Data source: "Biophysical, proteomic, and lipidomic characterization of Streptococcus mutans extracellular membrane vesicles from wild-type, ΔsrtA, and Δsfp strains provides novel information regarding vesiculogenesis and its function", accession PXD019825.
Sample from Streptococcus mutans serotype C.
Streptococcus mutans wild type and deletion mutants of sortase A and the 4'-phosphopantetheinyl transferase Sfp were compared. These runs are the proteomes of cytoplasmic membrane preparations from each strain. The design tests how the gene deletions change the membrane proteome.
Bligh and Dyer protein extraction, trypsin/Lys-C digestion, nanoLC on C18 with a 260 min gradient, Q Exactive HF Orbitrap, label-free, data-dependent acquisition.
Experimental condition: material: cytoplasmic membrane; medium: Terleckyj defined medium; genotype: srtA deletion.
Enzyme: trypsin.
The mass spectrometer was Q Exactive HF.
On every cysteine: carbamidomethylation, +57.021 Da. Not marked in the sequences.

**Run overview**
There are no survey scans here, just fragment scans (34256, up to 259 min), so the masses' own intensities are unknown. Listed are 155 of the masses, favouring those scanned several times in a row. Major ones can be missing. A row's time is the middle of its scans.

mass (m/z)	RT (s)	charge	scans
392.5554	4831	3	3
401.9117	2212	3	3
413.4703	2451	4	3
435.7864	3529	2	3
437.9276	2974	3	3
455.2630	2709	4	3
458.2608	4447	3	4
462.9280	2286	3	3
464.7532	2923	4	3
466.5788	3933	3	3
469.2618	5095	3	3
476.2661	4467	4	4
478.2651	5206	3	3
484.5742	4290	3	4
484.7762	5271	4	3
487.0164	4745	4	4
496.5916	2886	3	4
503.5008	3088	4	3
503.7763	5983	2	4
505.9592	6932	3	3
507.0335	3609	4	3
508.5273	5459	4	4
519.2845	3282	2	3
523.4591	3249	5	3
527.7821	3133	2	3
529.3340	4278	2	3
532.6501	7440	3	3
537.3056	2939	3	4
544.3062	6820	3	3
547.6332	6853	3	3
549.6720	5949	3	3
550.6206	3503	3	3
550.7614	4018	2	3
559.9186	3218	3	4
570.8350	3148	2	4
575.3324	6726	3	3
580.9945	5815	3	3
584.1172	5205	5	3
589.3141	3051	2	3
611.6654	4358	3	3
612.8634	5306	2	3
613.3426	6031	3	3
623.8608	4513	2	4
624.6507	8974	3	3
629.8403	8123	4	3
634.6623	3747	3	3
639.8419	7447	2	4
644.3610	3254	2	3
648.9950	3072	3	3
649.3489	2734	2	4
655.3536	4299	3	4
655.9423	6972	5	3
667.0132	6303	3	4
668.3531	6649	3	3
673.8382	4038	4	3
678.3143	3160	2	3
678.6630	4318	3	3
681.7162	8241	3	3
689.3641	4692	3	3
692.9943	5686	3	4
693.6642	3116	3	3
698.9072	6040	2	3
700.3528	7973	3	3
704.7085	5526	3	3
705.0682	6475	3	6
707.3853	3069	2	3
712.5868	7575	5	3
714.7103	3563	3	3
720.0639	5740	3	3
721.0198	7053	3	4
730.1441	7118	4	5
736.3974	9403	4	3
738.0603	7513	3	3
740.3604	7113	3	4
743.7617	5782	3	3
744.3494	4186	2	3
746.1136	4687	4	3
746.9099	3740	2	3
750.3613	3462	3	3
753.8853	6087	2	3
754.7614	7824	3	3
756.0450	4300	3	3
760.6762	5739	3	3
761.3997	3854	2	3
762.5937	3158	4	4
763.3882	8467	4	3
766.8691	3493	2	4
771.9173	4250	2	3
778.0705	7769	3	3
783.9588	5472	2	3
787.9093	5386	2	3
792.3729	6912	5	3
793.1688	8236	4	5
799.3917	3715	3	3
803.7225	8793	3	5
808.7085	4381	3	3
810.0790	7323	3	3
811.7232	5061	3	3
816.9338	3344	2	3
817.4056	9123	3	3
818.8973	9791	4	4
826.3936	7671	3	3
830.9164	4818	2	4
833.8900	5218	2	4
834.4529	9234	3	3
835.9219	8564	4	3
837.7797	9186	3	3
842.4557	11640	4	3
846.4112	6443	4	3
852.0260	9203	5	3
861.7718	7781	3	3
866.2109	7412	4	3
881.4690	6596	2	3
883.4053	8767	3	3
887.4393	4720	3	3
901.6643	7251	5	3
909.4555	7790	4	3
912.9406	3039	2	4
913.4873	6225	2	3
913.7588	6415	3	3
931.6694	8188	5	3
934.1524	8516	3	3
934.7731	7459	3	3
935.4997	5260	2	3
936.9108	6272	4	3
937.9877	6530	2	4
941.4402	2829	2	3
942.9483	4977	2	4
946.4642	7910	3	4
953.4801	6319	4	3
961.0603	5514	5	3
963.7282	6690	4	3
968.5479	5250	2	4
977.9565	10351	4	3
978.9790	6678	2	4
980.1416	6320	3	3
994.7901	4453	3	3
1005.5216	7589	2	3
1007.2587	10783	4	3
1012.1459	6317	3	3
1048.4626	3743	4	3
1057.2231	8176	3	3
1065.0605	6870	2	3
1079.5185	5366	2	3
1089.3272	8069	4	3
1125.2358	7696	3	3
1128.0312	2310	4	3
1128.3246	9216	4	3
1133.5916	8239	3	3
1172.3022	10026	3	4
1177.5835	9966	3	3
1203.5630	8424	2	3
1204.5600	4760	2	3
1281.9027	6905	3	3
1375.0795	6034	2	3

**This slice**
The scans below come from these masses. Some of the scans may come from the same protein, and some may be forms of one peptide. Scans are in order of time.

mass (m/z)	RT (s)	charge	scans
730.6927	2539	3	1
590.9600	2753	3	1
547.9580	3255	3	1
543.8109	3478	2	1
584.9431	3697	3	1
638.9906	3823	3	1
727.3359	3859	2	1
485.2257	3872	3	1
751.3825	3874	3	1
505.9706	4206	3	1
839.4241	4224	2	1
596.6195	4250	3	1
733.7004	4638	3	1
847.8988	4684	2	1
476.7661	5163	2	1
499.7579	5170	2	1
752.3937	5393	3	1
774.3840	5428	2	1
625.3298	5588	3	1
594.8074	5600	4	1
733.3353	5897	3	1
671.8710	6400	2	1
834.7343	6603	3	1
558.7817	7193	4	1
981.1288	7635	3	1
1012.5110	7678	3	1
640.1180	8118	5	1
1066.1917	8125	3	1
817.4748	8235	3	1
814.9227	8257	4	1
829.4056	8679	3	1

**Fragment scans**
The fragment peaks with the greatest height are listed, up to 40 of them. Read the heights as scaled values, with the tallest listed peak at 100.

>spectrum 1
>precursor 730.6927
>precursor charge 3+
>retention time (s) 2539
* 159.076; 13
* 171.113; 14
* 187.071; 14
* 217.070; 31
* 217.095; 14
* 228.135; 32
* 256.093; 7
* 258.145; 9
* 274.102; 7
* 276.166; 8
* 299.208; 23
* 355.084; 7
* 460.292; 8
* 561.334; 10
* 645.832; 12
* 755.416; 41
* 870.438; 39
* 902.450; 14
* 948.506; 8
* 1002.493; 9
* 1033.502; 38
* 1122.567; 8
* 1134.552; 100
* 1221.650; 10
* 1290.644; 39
Candidates, best first:
1) GESLTSGEHAVSSPFSQVDKK (confidence 90%)
Protein: Beta-ketoacyl-[acyl-carrier-protein] synthase III (fabH, Q8DSN2)
Fragment assignments: 159.076: a2, 187.071: b2, 256.093: b3-18, 274.102: b3, 902.450: y17^2, 948.506: y8, 1002.493: y19^2, 1122.567: y10, 1221.650: y11

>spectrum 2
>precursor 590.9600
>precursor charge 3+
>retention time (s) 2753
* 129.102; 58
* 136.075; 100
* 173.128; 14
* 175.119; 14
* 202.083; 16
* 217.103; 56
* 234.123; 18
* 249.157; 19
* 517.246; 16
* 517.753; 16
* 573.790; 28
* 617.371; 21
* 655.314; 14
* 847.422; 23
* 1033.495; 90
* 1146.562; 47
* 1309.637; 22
Candidates, best first:
1) LSNFYLGEDDKQVSR (confidence 90%)
Protein: Gramicidin S synthetase (SMU_1341c, Q8DTJ6)
Fragment assignments: 136.075: imm(Y), 173.128: a2, 175.119: y1, 202.083: SN internal, 517.246: y9^2, 517.753: y9^2+i, 573.790: y10^2, 617.371: y5, 655.314: y11^2, 847.422: y7, 1033.495: y9, 1146.562: y10, 1309.637: y11

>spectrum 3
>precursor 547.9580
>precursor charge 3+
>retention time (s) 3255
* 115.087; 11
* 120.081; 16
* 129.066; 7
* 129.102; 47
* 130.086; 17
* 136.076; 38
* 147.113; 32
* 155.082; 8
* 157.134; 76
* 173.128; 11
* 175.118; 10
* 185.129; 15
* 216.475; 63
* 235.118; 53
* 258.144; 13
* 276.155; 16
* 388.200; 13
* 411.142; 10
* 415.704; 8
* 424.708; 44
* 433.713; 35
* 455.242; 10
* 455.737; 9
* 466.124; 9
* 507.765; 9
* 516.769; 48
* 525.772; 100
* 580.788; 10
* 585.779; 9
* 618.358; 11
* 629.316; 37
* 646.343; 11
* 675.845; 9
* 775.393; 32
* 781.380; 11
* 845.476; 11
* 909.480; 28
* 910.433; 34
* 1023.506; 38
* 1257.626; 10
Candidates, best first:
1) LASIPHLEESQVYR (confidence 99%)
Protein: Gramicidin S synthetase (SMU_1341c, Q8DTJ6)
Fragment assignments: 136.076: imm(Y), 157.134: a2, 175.118: y1, 185.129: b2, 580.788: y9^2, 629.316: y10^2, 781.380: y6, 910.433: y7, 1023.506: y8, 1257.626: y10

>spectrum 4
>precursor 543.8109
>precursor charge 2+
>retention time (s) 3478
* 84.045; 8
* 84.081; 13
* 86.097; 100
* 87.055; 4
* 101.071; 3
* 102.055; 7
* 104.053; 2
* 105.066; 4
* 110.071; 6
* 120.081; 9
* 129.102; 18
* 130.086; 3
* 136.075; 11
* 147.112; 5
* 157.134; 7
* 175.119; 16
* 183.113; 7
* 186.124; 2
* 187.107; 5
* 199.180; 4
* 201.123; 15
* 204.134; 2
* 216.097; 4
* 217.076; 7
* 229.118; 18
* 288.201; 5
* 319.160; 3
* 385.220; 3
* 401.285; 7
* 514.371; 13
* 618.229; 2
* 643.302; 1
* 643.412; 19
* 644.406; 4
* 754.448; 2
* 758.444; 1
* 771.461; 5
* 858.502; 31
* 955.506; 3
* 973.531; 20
Candidates, best first:
1) IDSQELLLR (confidence 99%)
Protein: Gramicidin S synthetase (SMU_1341c, Q8DTJ6)
Fragment assignments: 84.045: imm(E-18), 86.097: imm(L/I), 101.071: imm(Q), 102.055: imm(E), 175.119: y1, 201.123: a2, 216.097: SQ internal, 229.118: b2, 288.201: y2, 401.285: y3, 514.371: y4, 643.412: y5, 754.448: y6-17, 771.461: y6, 858.502: y7, 955.506: y8-18, 973.531: y8

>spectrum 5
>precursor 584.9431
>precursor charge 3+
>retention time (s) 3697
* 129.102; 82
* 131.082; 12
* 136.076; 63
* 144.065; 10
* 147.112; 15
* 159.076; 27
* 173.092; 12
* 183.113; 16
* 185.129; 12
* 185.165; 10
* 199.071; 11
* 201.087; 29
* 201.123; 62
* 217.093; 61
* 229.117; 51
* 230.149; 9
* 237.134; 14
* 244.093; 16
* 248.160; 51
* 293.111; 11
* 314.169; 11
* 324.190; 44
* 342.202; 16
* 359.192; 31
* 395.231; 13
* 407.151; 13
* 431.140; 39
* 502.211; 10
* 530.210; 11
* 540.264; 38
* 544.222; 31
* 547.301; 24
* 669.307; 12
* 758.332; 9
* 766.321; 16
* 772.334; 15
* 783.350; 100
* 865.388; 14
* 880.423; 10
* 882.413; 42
Candidates, best first:
1) EVIAEDDVVNEYETK (confidence 99%)
Protein: Phosphate-specific transport system accessory protein PhoU (phoU, A0AAX1K416)
Fragment assignments: 129.102: y1-18, 136.076: imm(Y), 147.112: y1, 173.092: AE-28 internal, 185.129: IA internal, 201.087: AE internal, 201.123: a2, 229.117: b2, 230.149: y2-18, 244.093: NE internal, 248.160: y2, 293.111: EY internal, 314.169: IAE internal, 324.190: b3-18, 342.202: b3, 359.192: y3-18, 395.231: b4-18, 431.140: AEDD internal, 540.264: y4, 669.307: y5, 766.321: y6-17, 772.334: b7, 783.350: y6, 865.388: y7-17, 882.413: y7

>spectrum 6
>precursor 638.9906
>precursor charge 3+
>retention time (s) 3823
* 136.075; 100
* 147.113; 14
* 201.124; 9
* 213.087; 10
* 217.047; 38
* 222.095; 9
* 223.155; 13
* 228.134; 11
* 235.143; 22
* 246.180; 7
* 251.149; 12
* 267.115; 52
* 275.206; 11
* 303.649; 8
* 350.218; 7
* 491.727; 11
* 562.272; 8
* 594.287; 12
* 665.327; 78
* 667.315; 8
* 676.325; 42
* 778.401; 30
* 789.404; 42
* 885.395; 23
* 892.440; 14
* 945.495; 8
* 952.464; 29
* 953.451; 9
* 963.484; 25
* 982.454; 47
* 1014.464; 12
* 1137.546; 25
Candidates, best first:
1) HIVEDALNAYINGDDKK (confidence 99%)
Protein: Phosphate-specific transport system accessory protein PhoU (phoU, A0AAX1K416)
Fragment assignments: 136.075: imm(Y), 147.113: y1, 223.155: a2, 228.134: LN internal, 251.149: b2, 275.206: y2, 350.218: b3, 594.287: b5, 665.327: b6, 676.325: y6, 778.401: b7, 789.404: y7, 892.440: b8, 945.495: b9-18, 952.464: y8, 963.484: b9, 1137.546: y10

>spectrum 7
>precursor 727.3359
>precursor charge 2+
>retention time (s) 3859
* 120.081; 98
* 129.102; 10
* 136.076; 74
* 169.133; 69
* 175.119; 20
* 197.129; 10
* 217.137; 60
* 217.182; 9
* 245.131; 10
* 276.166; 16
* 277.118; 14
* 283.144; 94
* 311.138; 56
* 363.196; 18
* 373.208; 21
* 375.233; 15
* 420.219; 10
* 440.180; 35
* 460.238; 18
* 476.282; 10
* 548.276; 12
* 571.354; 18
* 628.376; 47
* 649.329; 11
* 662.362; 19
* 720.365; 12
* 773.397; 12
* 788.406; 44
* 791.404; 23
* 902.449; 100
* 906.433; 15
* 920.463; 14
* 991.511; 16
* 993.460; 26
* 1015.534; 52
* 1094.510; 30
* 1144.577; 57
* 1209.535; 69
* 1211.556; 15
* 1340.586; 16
Candidates, best first:
1) IMDTSDEWITSR (confidence 99%)
Protein: Beta-ketoacyl-[acyl-carrier-protein] synthase III (fabH, Q8DSN2)
Fragment assignments: 175.119: y1, 217.137: a2, 245.131: b2, 363.196: y3, 476.282: y4, 662.362: y5, 773.397: y6-18, 791.404: y6, 906.433: y7, 993.460: y8, 1094.510: y9, 1209.535: y10, 1340.586: y11

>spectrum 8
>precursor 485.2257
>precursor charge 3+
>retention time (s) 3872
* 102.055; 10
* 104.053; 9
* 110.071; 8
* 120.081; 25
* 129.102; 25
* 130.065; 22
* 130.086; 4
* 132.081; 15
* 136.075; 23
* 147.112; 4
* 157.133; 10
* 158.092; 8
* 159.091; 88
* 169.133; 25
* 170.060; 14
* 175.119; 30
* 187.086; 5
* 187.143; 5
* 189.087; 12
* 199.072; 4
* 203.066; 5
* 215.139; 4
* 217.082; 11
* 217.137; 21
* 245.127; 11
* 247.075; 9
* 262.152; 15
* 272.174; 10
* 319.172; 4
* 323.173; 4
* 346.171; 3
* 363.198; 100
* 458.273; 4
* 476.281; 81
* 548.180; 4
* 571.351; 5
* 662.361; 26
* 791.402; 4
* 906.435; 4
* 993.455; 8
Same neutral mass as scan 7, in a different charge state and at about the same time. Shared peaks include that scan's y1, y3, y4, y5, y6, y7 and y8.
Candidates, best first:
1) IMDTSDEWITSR (confidence 99%)
Protein: Beta-ketoacyl-[acyl-carrier-protein] synthase III (fabH, Q8DSN2)
Fragment assignments: 102.055: imm(E), 104.053: imm(M), 158.092: y1-17, 159.091: imm(W), 175.119: y1, 187.143: IT-28 internal, 189.087: TS internal, 199.072: DT-18 internal, 203.066: SD internal, 215.139: IT internal, 217.082: DT internal, 217.137: a2, 247.075: MD internal, 262.152: y2, 323.173: y5-17^2, 346.171: y3-17, 363.198: y3, 458.273: y4-18, 476.281: y4, 662.361: y5, 791.402: y6, 906.435: y7, 993.455: y8

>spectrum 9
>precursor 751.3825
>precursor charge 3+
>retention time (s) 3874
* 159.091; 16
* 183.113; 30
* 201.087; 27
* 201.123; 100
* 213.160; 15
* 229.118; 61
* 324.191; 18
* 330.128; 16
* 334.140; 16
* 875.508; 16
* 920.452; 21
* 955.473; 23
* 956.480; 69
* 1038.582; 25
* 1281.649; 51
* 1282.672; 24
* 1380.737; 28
Candidates, best first:
1) EVIAEDDVVNEYETKLEKK isolated at M+1 (confidence 90%)
Protein: Phosphate-specific transport system accessory protein PhoU (phoU, A0AAX1K416)
Fragment assignments: 201.087: AE internal, 201.123: a2, 213.160: VI internal, 229.118: b2, 324.191: b3-18, 330.128: DDV internal, 955.473: y16^2, 1038.582: y8, 1380.737: y11

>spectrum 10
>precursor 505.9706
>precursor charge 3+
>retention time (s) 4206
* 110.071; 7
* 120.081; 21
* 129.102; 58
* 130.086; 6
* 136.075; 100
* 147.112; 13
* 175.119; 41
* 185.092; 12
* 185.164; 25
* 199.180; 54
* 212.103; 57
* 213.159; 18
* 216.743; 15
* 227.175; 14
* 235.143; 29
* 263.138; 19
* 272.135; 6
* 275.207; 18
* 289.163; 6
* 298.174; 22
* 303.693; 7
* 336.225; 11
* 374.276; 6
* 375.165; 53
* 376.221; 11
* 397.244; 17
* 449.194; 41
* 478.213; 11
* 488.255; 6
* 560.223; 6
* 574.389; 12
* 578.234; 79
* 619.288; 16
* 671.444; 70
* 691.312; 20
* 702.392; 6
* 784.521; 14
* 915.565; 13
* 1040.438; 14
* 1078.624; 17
Candidates, best first:
1) ILPNYMIPSIVKK (confidence 99%)
Protein: Gramicidin S synthetase (SMU_1341c, Q8DTJ6)
Fragment assignments: 129.102: y1-18, 130.086: y1-17, 136.075: imm(Y), 147.112: y1, 199.180: a2, 227.175: b2, 275.207: y2, 298.174: IPS internal, 336.225: y6^2, 374.276: y3, 375.165: PNY internal, 397.244: PSIV internal, 574.389: y5, 619.288: PNYMI internal, 671.444: y6, 784.521: y7, 915.565: y8, 1078.624: y9
Likely co-fragmented peptide: IVYVADYIECNR (3+, m/z 505.58): 175.119: y1, 213.159: b2, 289.163: y2, 376.221: b3, 449.194: y3, 578.234: y4, 691.312: y5, 1040.438: y8

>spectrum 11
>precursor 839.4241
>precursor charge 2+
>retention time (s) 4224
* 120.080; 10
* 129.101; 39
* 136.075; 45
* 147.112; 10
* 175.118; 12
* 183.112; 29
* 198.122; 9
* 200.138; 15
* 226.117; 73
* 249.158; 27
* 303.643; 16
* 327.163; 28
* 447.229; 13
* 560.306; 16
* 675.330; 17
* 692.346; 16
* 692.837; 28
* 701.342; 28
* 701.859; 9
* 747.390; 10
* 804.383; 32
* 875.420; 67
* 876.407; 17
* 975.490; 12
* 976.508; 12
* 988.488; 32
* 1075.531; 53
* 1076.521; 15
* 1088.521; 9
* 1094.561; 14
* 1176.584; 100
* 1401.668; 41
Candidates, best first:
1) LYPQTSLAEDITGNR (confidence 99%)
Protein: Insulinase family protein (IGS65_007535, A0AAX1K1A2)
Fragment assignments: 136.075: imm(Y), 175.118: y1, 198.122: PQ-28 internal, 226.117: PQ internal, 249.158: a2, 327.163: PQT internal, 447.229: y4, 560.306: y5, 675.330: y6, 692.346: y13-18^2, 692.837: y13-17^2, 701.342: y13^2, 804.383: y7, 875.420: y8, 988.488: y9, 1075.531: y10, 1176.584: y11, 1401.668: y13

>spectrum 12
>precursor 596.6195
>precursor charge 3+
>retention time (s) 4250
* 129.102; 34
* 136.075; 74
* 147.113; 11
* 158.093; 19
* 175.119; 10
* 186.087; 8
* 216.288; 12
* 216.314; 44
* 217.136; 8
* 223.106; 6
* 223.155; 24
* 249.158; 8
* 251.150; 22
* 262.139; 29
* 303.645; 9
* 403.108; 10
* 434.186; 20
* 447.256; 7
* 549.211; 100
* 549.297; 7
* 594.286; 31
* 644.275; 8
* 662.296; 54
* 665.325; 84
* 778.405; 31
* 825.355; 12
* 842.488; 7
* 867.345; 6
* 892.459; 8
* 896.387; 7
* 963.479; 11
Compared with scan 6, the neutral mass is about 127.11 Da lighter. Recurring here: scan 6's b2, b5, b6, b7, b8, b9 and y1. Moved by the same mass: scan 6's y6 to 549.211 (y5 here), y7 to 662.296 (y6 here), y8 to 825.355 (y7 here).
Candidates, best first:
1) HIVEDALNAYIN(+0.98)GDDK (confidence 99%)
Protein: Phosphate-specific transport system accessory protein PhoU (phoU, A0AAX1K416)
Fragment assignments: 129.102: y1-18, 136.075: imm(Y), 147.113: y1, 158.093: NA-28 internal, 186.087: NA internal, 223.155: a2, 251.150: b2, 262.139: y2, 403.108: N(+0.98)GDD internal, 434.186: y4, 549.211: y5, 594.286: b5, 644.275: y6-18, 662.296: y6, 665.325: b6, 778.405: b7, 825.355: y7, 892.459: b8, 896.387: y8, 963.479: b9

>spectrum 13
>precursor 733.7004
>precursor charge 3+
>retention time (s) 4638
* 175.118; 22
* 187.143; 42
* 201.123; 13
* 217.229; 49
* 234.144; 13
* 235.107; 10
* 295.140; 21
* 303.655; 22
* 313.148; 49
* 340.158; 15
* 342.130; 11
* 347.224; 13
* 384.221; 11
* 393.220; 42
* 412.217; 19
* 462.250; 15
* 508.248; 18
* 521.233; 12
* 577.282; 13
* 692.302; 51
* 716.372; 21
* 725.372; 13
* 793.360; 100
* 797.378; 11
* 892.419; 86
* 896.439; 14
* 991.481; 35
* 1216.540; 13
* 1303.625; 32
Candidates, best first:
1) ISQAAYYVPSQVVTN(+0.98)DDLSK (confidence 99%)
Protein: Beta-ketoacyl-[acyl-carrier-protein] synthase III (fabH, Q8DSN2)
Fragment assignments: 201.123: b2, 234.144: y2, 235.107: AY internal, 295.140: PSQ-18 internal, 313.148: PSQ internal, 347.224: y3, 412.217: VPSQ internal, 462.250: y4, 577.282: y5, 692.302: y6, 793.360: y7, 797.378: b7, 892.419: y8, 896.439: b8, 991.481: y9, 1303.625: y12

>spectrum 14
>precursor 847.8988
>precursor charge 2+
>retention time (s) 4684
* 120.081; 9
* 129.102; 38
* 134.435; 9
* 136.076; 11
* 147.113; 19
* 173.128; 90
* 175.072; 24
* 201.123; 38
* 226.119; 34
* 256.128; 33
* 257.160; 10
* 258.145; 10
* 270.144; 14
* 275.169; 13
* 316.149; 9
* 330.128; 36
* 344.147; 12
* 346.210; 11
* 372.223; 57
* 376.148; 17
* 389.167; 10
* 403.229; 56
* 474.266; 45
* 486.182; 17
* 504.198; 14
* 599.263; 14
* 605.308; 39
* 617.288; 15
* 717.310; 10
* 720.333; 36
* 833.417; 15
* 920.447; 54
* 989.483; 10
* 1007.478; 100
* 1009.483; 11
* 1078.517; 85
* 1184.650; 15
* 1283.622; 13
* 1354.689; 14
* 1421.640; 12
Candidates, best first:
1) SSVDDLASSLDMAGAQK (confidence 99%)
Protein: Ribonuclease R (vacB, Q8CWW9)
Fragment assignments: 129.102: y1-18, 147.113: y1, 173.128: SL-28 internal, 175.072: b2, 201.123: SL internal, 256.128: b3-18, 257.160: y2-18, 258.145: y2-17, 275.169: y2, 316.149: SLD internal, 330.128: VDD internal, 344.147: DDL internal, 346.210: y3, 389.167: b4, 403.229: y4, 474.266: y5, 486.182: b5-18, 504.198: b5, 599.263: b6-18, 605.308: y6, 617.288: b6, 720.333: y7, 833.417: y8, 920.447: y9, 989.483: y10-18, 1007.478: y10, 1078.517: y11, 1421.640: y14

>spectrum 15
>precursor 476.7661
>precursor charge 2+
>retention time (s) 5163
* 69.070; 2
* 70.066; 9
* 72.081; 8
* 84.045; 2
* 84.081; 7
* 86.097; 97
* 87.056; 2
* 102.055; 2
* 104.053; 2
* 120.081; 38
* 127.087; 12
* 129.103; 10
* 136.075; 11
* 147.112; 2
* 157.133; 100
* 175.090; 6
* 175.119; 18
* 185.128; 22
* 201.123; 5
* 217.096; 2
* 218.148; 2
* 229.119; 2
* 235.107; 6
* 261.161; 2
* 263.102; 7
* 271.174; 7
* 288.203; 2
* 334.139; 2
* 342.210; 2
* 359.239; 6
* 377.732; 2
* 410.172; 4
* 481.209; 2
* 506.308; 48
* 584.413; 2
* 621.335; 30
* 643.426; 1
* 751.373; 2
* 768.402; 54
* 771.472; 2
Candidates, best first:
1) AIFDFAIR (confidence 99%)
Protein: Beta-ketoacyl-[acyl-carrier-protein] synthase III (fabH, Q8DSN2)
Fragment assignments: 86.097: imm(L/I), 120.081: imm(F), 157.133: a2, 175.119: y1, 185.128: b2, 235.107: FD-28 internal, 261.161: IF internal, 263.102: FD internal, 271.174: y2-17, 288.203: y2, 334.139: DFA internal, 342.210: y3-17, 359.239: y3, 410.172: FDF internal, 481.209: FDFA internal, 506.308: y4, 621.335: y5, 751.373: y6-17, 768.402: y6

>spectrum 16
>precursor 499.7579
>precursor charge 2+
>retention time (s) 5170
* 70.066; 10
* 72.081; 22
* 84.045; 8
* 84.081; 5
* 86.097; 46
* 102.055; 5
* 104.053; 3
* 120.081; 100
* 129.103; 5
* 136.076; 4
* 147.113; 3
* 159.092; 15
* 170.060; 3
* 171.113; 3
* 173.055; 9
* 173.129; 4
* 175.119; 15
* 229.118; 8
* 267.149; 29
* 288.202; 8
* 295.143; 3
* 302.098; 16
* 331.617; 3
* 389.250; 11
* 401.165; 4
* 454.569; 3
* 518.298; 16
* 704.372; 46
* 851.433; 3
Candidates, best first:
1) FFWELTR (confidence 99%)
Protein: Uncharacterized protein (Q93D85)
Fragment assignments: 84.045: imm(E-18), 86.097: imm(L/I), 102.055: imm(E), 120.081: imm(F), 159.092: imm(W), 175.119: y1, 267.149: a2, 295.143: b2, 389.250: y3, 518.298: y4, 704.372: y5, 851.433: y6

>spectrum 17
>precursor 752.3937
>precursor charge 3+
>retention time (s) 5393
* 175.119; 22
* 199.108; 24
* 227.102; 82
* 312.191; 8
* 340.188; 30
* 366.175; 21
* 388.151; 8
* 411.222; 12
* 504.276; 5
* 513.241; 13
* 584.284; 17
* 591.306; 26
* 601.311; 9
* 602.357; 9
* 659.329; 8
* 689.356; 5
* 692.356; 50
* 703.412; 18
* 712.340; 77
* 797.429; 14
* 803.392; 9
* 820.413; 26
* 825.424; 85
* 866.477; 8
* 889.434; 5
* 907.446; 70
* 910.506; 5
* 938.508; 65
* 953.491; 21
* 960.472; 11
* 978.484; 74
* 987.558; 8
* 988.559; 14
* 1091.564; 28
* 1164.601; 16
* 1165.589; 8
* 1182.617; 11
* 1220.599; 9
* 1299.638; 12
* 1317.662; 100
Candidates, best first:
1) VEHFAQIIPEIASQTSSLER (confidence 99%)
Protein: Ribonuclease R (vacB, Q8CWW9)
Fragment assignments: 175.119: y1, 199.108: PE-28 internal, 227.102: PE internal, 340.188: IPE internal, 366.175: b3, 411.222: PEIA internal, 504.276: y4, 513.241: b4, 584.284: b5, 591.306: y5, 659.329: y12^2, 692.356: y6, 712.340: b6, 797.429: a7, 803.392: y7-17, 820.413: y7, 825.424: b7, 889.434: y8-18, 907.446: y8, 910.506: a8, 938.508: b8, 960.472: y9-18, 978.484: y9, 1091.564: y10, 1164.601: b10, 1220.599: y11, 1299.638: y12-18, 1317.662: y12

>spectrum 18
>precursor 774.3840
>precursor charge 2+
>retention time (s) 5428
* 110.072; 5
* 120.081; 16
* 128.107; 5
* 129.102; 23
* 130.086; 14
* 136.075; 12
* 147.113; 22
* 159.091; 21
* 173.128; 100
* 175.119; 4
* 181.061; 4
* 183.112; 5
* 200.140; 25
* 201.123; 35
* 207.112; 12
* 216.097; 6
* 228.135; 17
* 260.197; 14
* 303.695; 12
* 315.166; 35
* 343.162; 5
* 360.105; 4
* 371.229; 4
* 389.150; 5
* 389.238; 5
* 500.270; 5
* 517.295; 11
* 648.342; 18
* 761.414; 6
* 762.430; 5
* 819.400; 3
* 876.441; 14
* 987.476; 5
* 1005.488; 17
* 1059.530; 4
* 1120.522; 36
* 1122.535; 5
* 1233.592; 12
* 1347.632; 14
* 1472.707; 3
Candidates, best first:
1) SINLDEDLMQEIK (confidence 99%)
Protein: Gramicidin S synthetase (SMU_1341c, Q8DTJ6)
Fragment assignments: 129.102: y1-18, 130.086: y1-17, 147.113: y1, 173.128: a2, 183.112: b2-18, 200.140: IN-28 internal, 201.123: b2, 228.135: IN internal, 260.197: y2, 315.166: b3, 343.162: NLD internal, 360.105: DED internal, 371.229: y3-18, 389.150: MQE internal, 389.238: y3, 500.270: y4-17, 517.295: y4, 648.342: y5, 761.414: y6, 876.441: y7, 987.476: y8-18, 1005.488: y8, 1120.522: y9, 1233.592: y10, 1347.632: y11

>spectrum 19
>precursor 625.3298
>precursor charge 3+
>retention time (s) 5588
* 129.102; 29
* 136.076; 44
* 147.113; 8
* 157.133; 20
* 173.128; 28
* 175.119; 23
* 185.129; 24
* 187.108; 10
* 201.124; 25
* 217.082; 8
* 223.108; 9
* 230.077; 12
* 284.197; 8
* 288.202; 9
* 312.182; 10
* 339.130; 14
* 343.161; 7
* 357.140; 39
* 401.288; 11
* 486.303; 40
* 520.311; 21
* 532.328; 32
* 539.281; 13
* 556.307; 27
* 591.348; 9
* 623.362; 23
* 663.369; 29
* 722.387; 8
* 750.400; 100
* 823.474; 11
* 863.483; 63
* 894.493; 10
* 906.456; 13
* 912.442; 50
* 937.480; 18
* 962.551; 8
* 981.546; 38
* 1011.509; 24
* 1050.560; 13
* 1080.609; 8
Candidates, best first:
1) KIEGQPGSDVLSMMLLR (confidence 90%)
Protein: Ribonuclease R (vacB, Q8CWW9)
Fragment assignments: 173.128: LS-28 internal, 175.119: y1, 201.124: LS internal, 288.202: y2, 357.140: PGSD internal, 401.288: y3, 532.328: y4, 539.281: b5-17, 556.307: b5, 663.369: y5, 750.400: y6, 863.483: y7, 912.442: b9, 962.551: y8, 1011.509: b10

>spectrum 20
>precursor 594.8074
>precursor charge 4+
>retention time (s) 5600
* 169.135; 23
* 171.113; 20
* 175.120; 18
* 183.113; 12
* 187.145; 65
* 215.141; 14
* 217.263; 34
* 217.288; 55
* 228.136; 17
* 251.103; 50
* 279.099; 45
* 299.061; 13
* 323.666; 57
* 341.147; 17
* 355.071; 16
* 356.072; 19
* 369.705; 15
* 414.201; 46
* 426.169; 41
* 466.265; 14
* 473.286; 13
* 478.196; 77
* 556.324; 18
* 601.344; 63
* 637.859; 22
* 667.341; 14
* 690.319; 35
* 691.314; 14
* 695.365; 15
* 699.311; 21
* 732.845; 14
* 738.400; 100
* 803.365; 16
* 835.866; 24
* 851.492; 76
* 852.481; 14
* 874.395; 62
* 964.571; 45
Candidates, best first:
1) KSDM(+15.99)PVEAIDYFLLHQANIR (confidence 99%)
Protein: Beta-ketoacyl-[acyl-carrier-protein] synthase III (fabH, Q8DSN2)
Fragment assignments: 175.120: y1, 228.136: NI internal, 251.103: DY-28 internal, 279.099: DY internal, 369.705: y6^2, 414.201: b4-64, 426.169: DYF internal, 473.286: y4, 478.196: b4, 556.324: y9^2, 601.344: y5, 637.859: y10^2, 695.365: y11^2, 738.400: y6, 803.365: b7, 851.492: y7, 874.395: b8, 964.571: y8

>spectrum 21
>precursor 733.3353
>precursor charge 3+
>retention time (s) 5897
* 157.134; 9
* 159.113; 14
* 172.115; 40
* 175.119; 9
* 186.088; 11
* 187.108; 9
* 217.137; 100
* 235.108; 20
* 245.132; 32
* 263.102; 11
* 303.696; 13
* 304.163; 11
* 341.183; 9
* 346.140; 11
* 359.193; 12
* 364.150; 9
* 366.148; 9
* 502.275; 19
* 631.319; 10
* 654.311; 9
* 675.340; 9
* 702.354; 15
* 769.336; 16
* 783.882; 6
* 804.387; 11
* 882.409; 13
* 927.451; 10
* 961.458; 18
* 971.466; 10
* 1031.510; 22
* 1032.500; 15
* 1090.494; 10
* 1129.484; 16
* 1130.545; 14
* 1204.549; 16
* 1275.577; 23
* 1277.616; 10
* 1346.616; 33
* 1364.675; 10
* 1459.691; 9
Candidates, best first:
1) MIESFMLAANECVAEHFAK (confidence 90%)
Protein: Ribonuclease R (vacB, Q8CWW9)
Fragment assignments: 186.088: AN internal, 217.137: a2, 235.108: SF internal, 245.132: b2, 346.140: ESF-18 internal, 364.150: ESF internal, 366.148: SFM internal, 502.275: y4, 631.319: y5, 702.354: y6, 961.458: y8, 1090.494: y9, 1204.549: y10, 1275.577: y11, 1346.616: y12, 1459.691: y13

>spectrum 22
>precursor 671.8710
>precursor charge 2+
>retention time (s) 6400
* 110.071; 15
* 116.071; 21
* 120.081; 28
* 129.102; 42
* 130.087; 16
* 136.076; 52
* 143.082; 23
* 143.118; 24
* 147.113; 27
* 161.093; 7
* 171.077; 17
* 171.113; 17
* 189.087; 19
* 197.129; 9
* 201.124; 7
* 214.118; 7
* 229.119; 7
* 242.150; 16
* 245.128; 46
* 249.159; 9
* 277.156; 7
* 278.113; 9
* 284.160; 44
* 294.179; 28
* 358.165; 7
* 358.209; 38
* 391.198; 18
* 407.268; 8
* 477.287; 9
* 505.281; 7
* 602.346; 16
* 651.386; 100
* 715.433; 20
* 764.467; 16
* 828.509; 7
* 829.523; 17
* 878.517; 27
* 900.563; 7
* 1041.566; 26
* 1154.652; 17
Candidates, best first:
1) STLYNIPFIFK (confidence 99%)
Protein: Gramicidin S synthetase (SMU_1341c, Q8DTJ6)
Fragment assignments: 120.081: imm(F), 129.102: y1-18, 130.087: y1-17, 136.076: imm(Y), 147.113: y1, 161.093: a2, 171.077: b2-18, 189.087: b2, 245.128: PF internal, 277.156: y2-17, 278.113: YN internal, 284.160: b3-18, 294.179: y2, 358.209: IPF internal, 391.198: LYN internal, 407.268: y3, 505.281: PFIF internal, 651.386: y5, 764.467: y6, 878.517: y7, 1041.566: y8, 1154.652: y9

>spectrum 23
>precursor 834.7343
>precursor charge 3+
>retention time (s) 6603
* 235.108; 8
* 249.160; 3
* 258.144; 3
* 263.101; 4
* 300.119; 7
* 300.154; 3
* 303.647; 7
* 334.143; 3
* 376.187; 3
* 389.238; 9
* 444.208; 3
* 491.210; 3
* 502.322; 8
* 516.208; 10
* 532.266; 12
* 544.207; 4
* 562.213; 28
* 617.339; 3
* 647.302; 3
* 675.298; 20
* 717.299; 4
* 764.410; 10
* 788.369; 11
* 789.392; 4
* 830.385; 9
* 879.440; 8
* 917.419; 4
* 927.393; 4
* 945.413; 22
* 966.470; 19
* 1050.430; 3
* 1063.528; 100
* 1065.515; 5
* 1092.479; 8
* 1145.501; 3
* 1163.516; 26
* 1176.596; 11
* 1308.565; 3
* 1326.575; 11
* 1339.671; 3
Candidates, best first:
1) ADKETGDIDFAYLPSDFDIIEK (confidence 99%)
Protein: Ribonuclease R (vacB, Q8CWW9)
Fragment assignments: 235.108: AY internal, 258.144: y2-18, 263.101: DF internal, 300.119: PSD internal, 376.187: IDF internal, 389.238: y3, 444.208: b4, 491.210: DIDF internal, 502.322: y4, 532.266: y9^2, 562.213: PSDFD internal, 617.339: y5, 675.298: PSDFDI internal, 717.299: b7, 764.410: y6, 830.385: b8, 879.440: y7, 917.419: a9, 927.393: b9-18, 945.413: b9, 966.470: y8, 1063.528: y9, 1092.479: b10, 1145.501: b11-18, 1163.516: b11, 1176.596: y10, 1308.565: b12-18, 1326.575: b12, 1339.671: y11

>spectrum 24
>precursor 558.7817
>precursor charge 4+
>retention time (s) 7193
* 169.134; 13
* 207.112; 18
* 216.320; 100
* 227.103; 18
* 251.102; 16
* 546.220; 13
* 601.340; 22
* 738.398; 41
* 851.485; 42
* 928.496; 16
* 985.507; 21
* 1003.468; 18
Compared with scan 20, this peptide measures about 144.10 Da lighter. The peaks in common include scan 20's y5, y6 and y7.
Candidates, best first:
1) SDMPVEAIDYFLLHQANIR (confidence 60%)
Protein: Beta-ketoacyl-[acyl-carrier-protein] synthase III (fabH, Q8DSN2), if the peptide is right
Fragment assignments: 601.340: y5, 738.398: y6, 851.485: y7

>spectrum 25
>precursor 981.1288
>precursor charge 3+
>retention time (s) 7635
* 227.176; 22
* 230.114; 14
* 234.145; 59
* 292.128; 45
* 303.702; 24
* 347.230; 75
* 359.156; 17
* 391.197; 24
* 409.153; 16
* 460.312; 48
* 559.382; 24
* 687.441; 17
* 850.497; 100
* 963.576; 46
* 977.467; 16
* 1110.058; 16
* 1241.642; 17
Candidates, best first:
1) IITQEFNMYQDDSDDYLYQVILSK (confidence 90%)
Protein: Insulinase family protein (IGS65_007535, A0AAX1K1A2)
Fragment assignments: 227.176: b2, 230.114: TQ internal, 234.145: y2, 292.128: YQ internal, 347.230: y3, 359.156: TQE internal, 391.197: YQV internal, 409.153: NMY internal, 460.312: y4, 559.382: y5, 687.441: y6, 850.497: y7, 963.576: y8, 977.467: b8

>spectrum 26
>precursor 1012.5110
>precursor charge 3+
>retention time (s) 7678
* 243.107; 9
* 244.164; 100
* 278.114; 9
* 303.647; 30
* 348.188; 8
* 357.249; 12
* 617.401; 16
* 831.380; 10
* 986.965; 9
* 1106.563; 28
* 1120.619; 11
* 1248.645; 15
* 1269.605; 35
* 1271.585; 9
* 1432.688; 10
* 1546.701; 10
Candidates, best first:
1) KFPTINEEFYYNQLENGMTVFLIPK (confidence 90%)
Protein: Insulinase family protein (IGS65_007535, A0AAX1K1A2)
Fragment assignments: 243.107: NQ internal, 244.164: y2, 278.114: YN internal, 348.188: TVF internal, 357.249: y3, 617.401: y5, 1106.563: b9, 1248.645: y11, 1269.605: b10, 1432.688: b11, 1546.701: b12

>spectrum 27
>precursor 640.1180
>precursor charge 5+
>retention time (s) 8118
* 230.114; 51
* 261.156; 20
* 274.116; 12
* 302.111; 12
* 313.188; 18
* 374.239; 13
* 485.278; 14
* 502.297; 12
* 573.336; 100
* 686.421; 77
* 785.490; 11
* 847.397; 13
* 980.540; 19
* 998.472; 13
Candidates, best first:
1) TQFEEELDKLHNQFYAMGTEVLAQINK (confidence 90%)
Protein: Phosphate-specific transport system accessory protein PhoU (phoU, A0AAX1K416)
Fragment assignments: 230.114: b2, 261.156: y2, 313.188: LAQ internal, 374.239: y3, 485.278: y4-17, 502.297: y4, 573.336: y5, 686.421: y6, 785.490: y7

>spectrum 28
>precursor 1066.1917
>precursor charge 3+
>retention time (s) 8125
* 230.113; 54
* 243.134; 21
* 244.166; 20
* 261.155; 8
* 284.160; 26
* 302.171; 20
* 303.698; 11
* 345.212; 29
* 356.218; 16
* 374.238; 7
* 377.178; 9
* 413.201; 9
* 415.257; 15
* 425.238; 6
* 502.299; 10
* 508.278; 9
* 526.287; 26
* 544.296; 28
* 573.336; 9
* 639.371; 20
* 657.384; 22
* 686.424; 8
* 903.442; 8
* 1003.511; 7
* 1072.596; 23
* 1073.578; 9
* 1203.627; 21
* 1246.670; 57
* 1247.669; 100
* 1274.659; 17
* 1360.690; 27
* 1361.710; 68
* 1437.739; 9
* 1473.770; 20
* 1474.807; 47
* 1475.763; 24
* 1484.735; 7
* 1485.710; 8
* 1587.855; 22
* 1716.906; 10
Same neutral mass as scan 27, at another charge and at about the same time. The peaks in common include that scan's b2, y2, y3, y4, y5 and y6.
Candidates, best first:
1) TQFEEELDKLHNQFYAMGTEVLAQINK (confidence 90%)
Protein: Phosphate-specific transport system accessory protein PhoU (phoU, A0AAX1K416)
Fragment assignments: 230.113: b2, 261.155: y2, 374.238: y3, 377.178: b3, 502.299: y4, 573.336: y5, 686.424: y6, 1072.596: y10, 1203.627: y11, 1274.659: y12, 1437.739: y13
Likely co-fragmented peptide: TSILEIINPEQFSSIITPK (2+, m/z 1065.58): 244.166: y2, 302.171: b3, 345.212: y3, 415.257: b4, 544.296: b5, 657.384: b6, 1246.670: y11

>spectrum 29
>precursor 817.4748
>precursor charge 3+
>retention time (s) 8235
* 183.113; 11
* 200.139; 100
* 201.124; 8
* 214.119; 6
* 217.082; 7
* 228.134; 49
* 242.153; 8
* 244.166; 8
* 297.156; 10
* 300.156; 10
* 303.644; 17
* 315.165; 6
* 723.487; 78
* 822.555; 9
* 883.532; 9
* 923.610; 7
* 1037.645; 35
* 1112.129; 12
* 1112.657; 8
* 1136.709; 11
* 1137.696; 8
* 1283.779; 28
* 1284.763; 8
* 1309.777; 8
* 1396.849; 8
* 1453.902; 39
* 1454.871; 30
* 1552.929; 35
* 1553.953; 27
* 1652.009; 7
Candidates, best first:
1) NLSELQNVVGLFVNTVPIRIPK (confidence 99%)
Protein: Gramicidin S synthetase (SMU_1341c, Q8DTJ6)
Fragment assignments: 183.113: LS-18 internal, 200.139: a2, 201.124: LS internal, 214.119: NV internal, 217.082: SE internal, 228.134: b2, 244.166: y2, 297.156: b3-18, 315.165: b3, 723.487: y6, 822.555: y7, 883.532: y16^2, 923.610: y8, 1037.645: y9, 1112.129: y20^2, 1136.709: y10, 1283.779: y11, 1396.849: y12, 1453.902: y13, 1552.929: y14, 1652.009: y15

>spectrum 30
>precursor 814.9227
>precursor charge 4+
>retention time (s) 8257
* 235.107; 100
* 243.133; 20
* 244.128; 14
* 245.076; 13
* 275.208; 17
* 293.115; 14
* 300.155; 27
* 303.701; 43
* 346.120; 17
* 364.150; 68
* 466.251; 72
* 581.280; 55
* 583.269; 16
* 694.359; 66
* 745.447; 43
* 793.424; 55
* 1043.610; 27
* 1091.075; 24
Candidates, best first:
1) AYEIAATDEIIDNYFKDIQNLAVEEIKK (confidence 60%)
Protein: Phosphate-specific transport system accessory protein PhoU (phoU, A0AAX1K416), if the peptide is right
Fragment assignments: 235.107: b2, 244.128: AAT internal, 275.208: y2, 300.155: AVE internal, 364.150: b3, 745.447: y6, 1043.610: y9

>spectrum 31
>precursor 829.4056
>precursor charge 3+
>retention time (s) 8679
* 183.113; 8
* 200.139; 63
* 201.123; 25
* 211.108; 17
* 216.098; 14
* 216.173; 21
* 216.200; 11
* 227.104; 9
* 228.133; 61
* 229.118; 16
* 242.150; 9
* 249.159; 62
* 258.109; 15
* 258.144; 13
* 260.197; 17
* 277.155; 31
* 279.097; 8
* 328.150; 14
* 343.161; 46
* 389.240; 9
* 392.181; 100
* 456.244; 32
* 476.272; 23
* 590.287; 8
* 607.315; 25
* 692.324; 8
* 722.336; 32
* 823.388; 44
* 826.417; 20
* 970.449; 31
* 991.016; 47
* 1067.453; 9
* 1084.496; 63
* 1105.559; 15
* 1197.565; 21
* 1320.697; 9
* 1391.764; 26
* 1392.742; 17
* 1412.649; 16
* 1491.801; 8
Candidates, best first:
1) NLDLLQEFTSQINFTDMSIEK (confidence 99%)
Protein: Insulinase family protein (IGS65_007535, A0AAX1K1A2)
Fragment assignments: 183.113: SI-18 internal, 200.139: a2, 201.123: SI internal, 211.108: b2-17, 216.098: SQ internal, 228.133: b2, 229.118: LD internal, 242.150: LQ internal, 258.109: QE internal, 258.144: y2-18, 343.161: b3, 389.240: y3, 456.244: b4, 476.272: y4, 590.287: y5-17, 607.315: y5, 722.336: y6, 823.388: y7, 826.417: b7, 970.449: y8, 1067.453: y9-17, 1084.496: y9, 1197.565: y10, 1412.649: y12

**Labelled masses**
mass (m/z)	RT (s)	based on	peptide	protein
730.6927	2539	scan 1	GESLTSGEHAVSSPFSQVDKK	fabH
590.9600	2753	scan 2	LSNFYLGEDDKQVSR	Gramicidin S synthetase (Q8DTJ6)
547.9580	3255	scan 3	LASIPHLEESQVYR	Gramicidin S synthetase (Q8DTJ6)
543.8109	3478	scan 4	IDSQELLLR	Gramicidin S synthetase (Q8DTJ6)
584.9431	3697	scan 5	EVIAEDDVVNEYETK	phoU
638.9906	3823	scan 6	HIVEDALNAYINGDDKK	phoU
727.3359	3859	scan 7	IMDTSDEWITSR	fabH
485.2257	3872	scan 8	IMDTSDEWITSR	fabH
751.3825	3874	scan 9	EVIAEDDVVNEYETKLEKK isolated at M+1	phoU
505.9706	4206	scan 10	ILPNYMIPSIVKK	Gramicidin S synthetase (Q8DTJ6)
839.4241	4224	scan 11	LYPQTSLAEDITGNR	Insulinase family protein (A0AAX1K1A2)
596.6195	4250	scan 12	HIVEDALNAYIN(+0.98)GDDK	phoU
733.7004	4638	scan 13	ISQAAYYVPSQVVTN(+0.98)DDLSK	fabH
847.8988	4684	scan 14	SSVDDLASSLDMAGAQK	vacB
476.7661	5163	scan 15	AIFDFAIR	fabH
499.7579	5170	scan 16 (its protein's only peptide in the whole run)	FFWELTR	Uncharacterized protein (Q93D85) (rests on one peptide)
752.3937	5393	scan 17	VEHFAQIIPEIASQTSSLER	vacB
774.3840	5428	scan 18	SINLDEDLMQEIK	Gramicidin S synthetase (Q8DTJ6)
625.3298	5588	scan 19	KIEGQPGSDVLSMMLLR	vacB
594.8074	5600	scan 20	KSDM(+15.99)PVEAIDYFLLHQANIR	fabH
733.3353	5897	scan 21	MIESFMLAANECVAEHFAK	vacB
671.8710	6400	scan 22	STLYNIPFIFK	Gramicidin S synthetase (Q8DTJ6)
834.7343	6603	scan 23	ADKETGDIDFAYLPSDFDIIEK	vacB
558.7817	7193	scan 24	SDMPVEAIDYFLLHQANIR (uncertain)	fabH, if the peptide is right
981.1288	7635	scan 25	IITQEFNMYQDDSDDYLYQVILSK	Insulinase family protein (A0AAX1K1A2)
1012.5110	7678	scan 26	KFPTINEEFYYNQLENGMTVFLIPK	Insulinase family protein (A0AAX1K1A2)
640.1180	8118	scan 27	TQFEEELDKLHNQFYAMGTEVLAQINK	phoU
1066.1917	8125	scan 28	TQFEEELDKLHNQFYAMGTEVLAQINK	phoU
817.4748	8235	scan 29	NLSELQNVVGLFVNTVPIRIPK	Gramicidin S synthetase (Q8DTJ6)
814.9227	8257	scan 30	AYEIAATDEIIDNYFKDIQNLAVEEIKK (uncertain)	phoU, if the peptide is right
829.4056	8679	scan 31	NLDLLQEFTSQINFTDMSIEK	Insulinase family protein (A0AAX1K1A2)

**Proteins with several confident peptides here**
- Scans 1, 7, 8, 13, 15 and 20: 5 peptides of Beta-ketoacyl-[acyl-carrier-protein] synthase III (fabH, Q8DSN2). These scans cover residues 6-37, 186-206, 217-224 and 236-255 of its 325 residues. Scan 24 may belong here too.
- Scans 2, 3, 4, 10, 18, 22 and 29: 7 peptides of Gramicidin S synthetase (SMU_1341c, Q8DTJ6). These scans cover residues 34-46, 685-697, 709-717, 812-825, 843-853, 964-978 and 1082-1103 of its 1229 residues.
- Scans 5, 6, 9, 12, 27 and 28: 5 peptides of Phosphate-specific transport system accessory protein PhoU (phoU, A0AAX1K416). These scans cover residues 4-30, 45-63 and 130-146 of its 217 residues. Scan 30 may belong here too.
- Scans 11, 25, 26 and 31: 4 peptides of Insulinase family protein (IGS65_007535, A0AAX1K1A2). These scans cover residues 10-34, 118-138 and 142-180 of its 430 residues.
- Scans 14, 17, 19, 21 and 23: 5 peptides of Ribonuclease R (vacB, Q8CWW9). These scans cover residues 15-31, 450-468, 518-534, 586-605 and 695-716 of its 778 residues.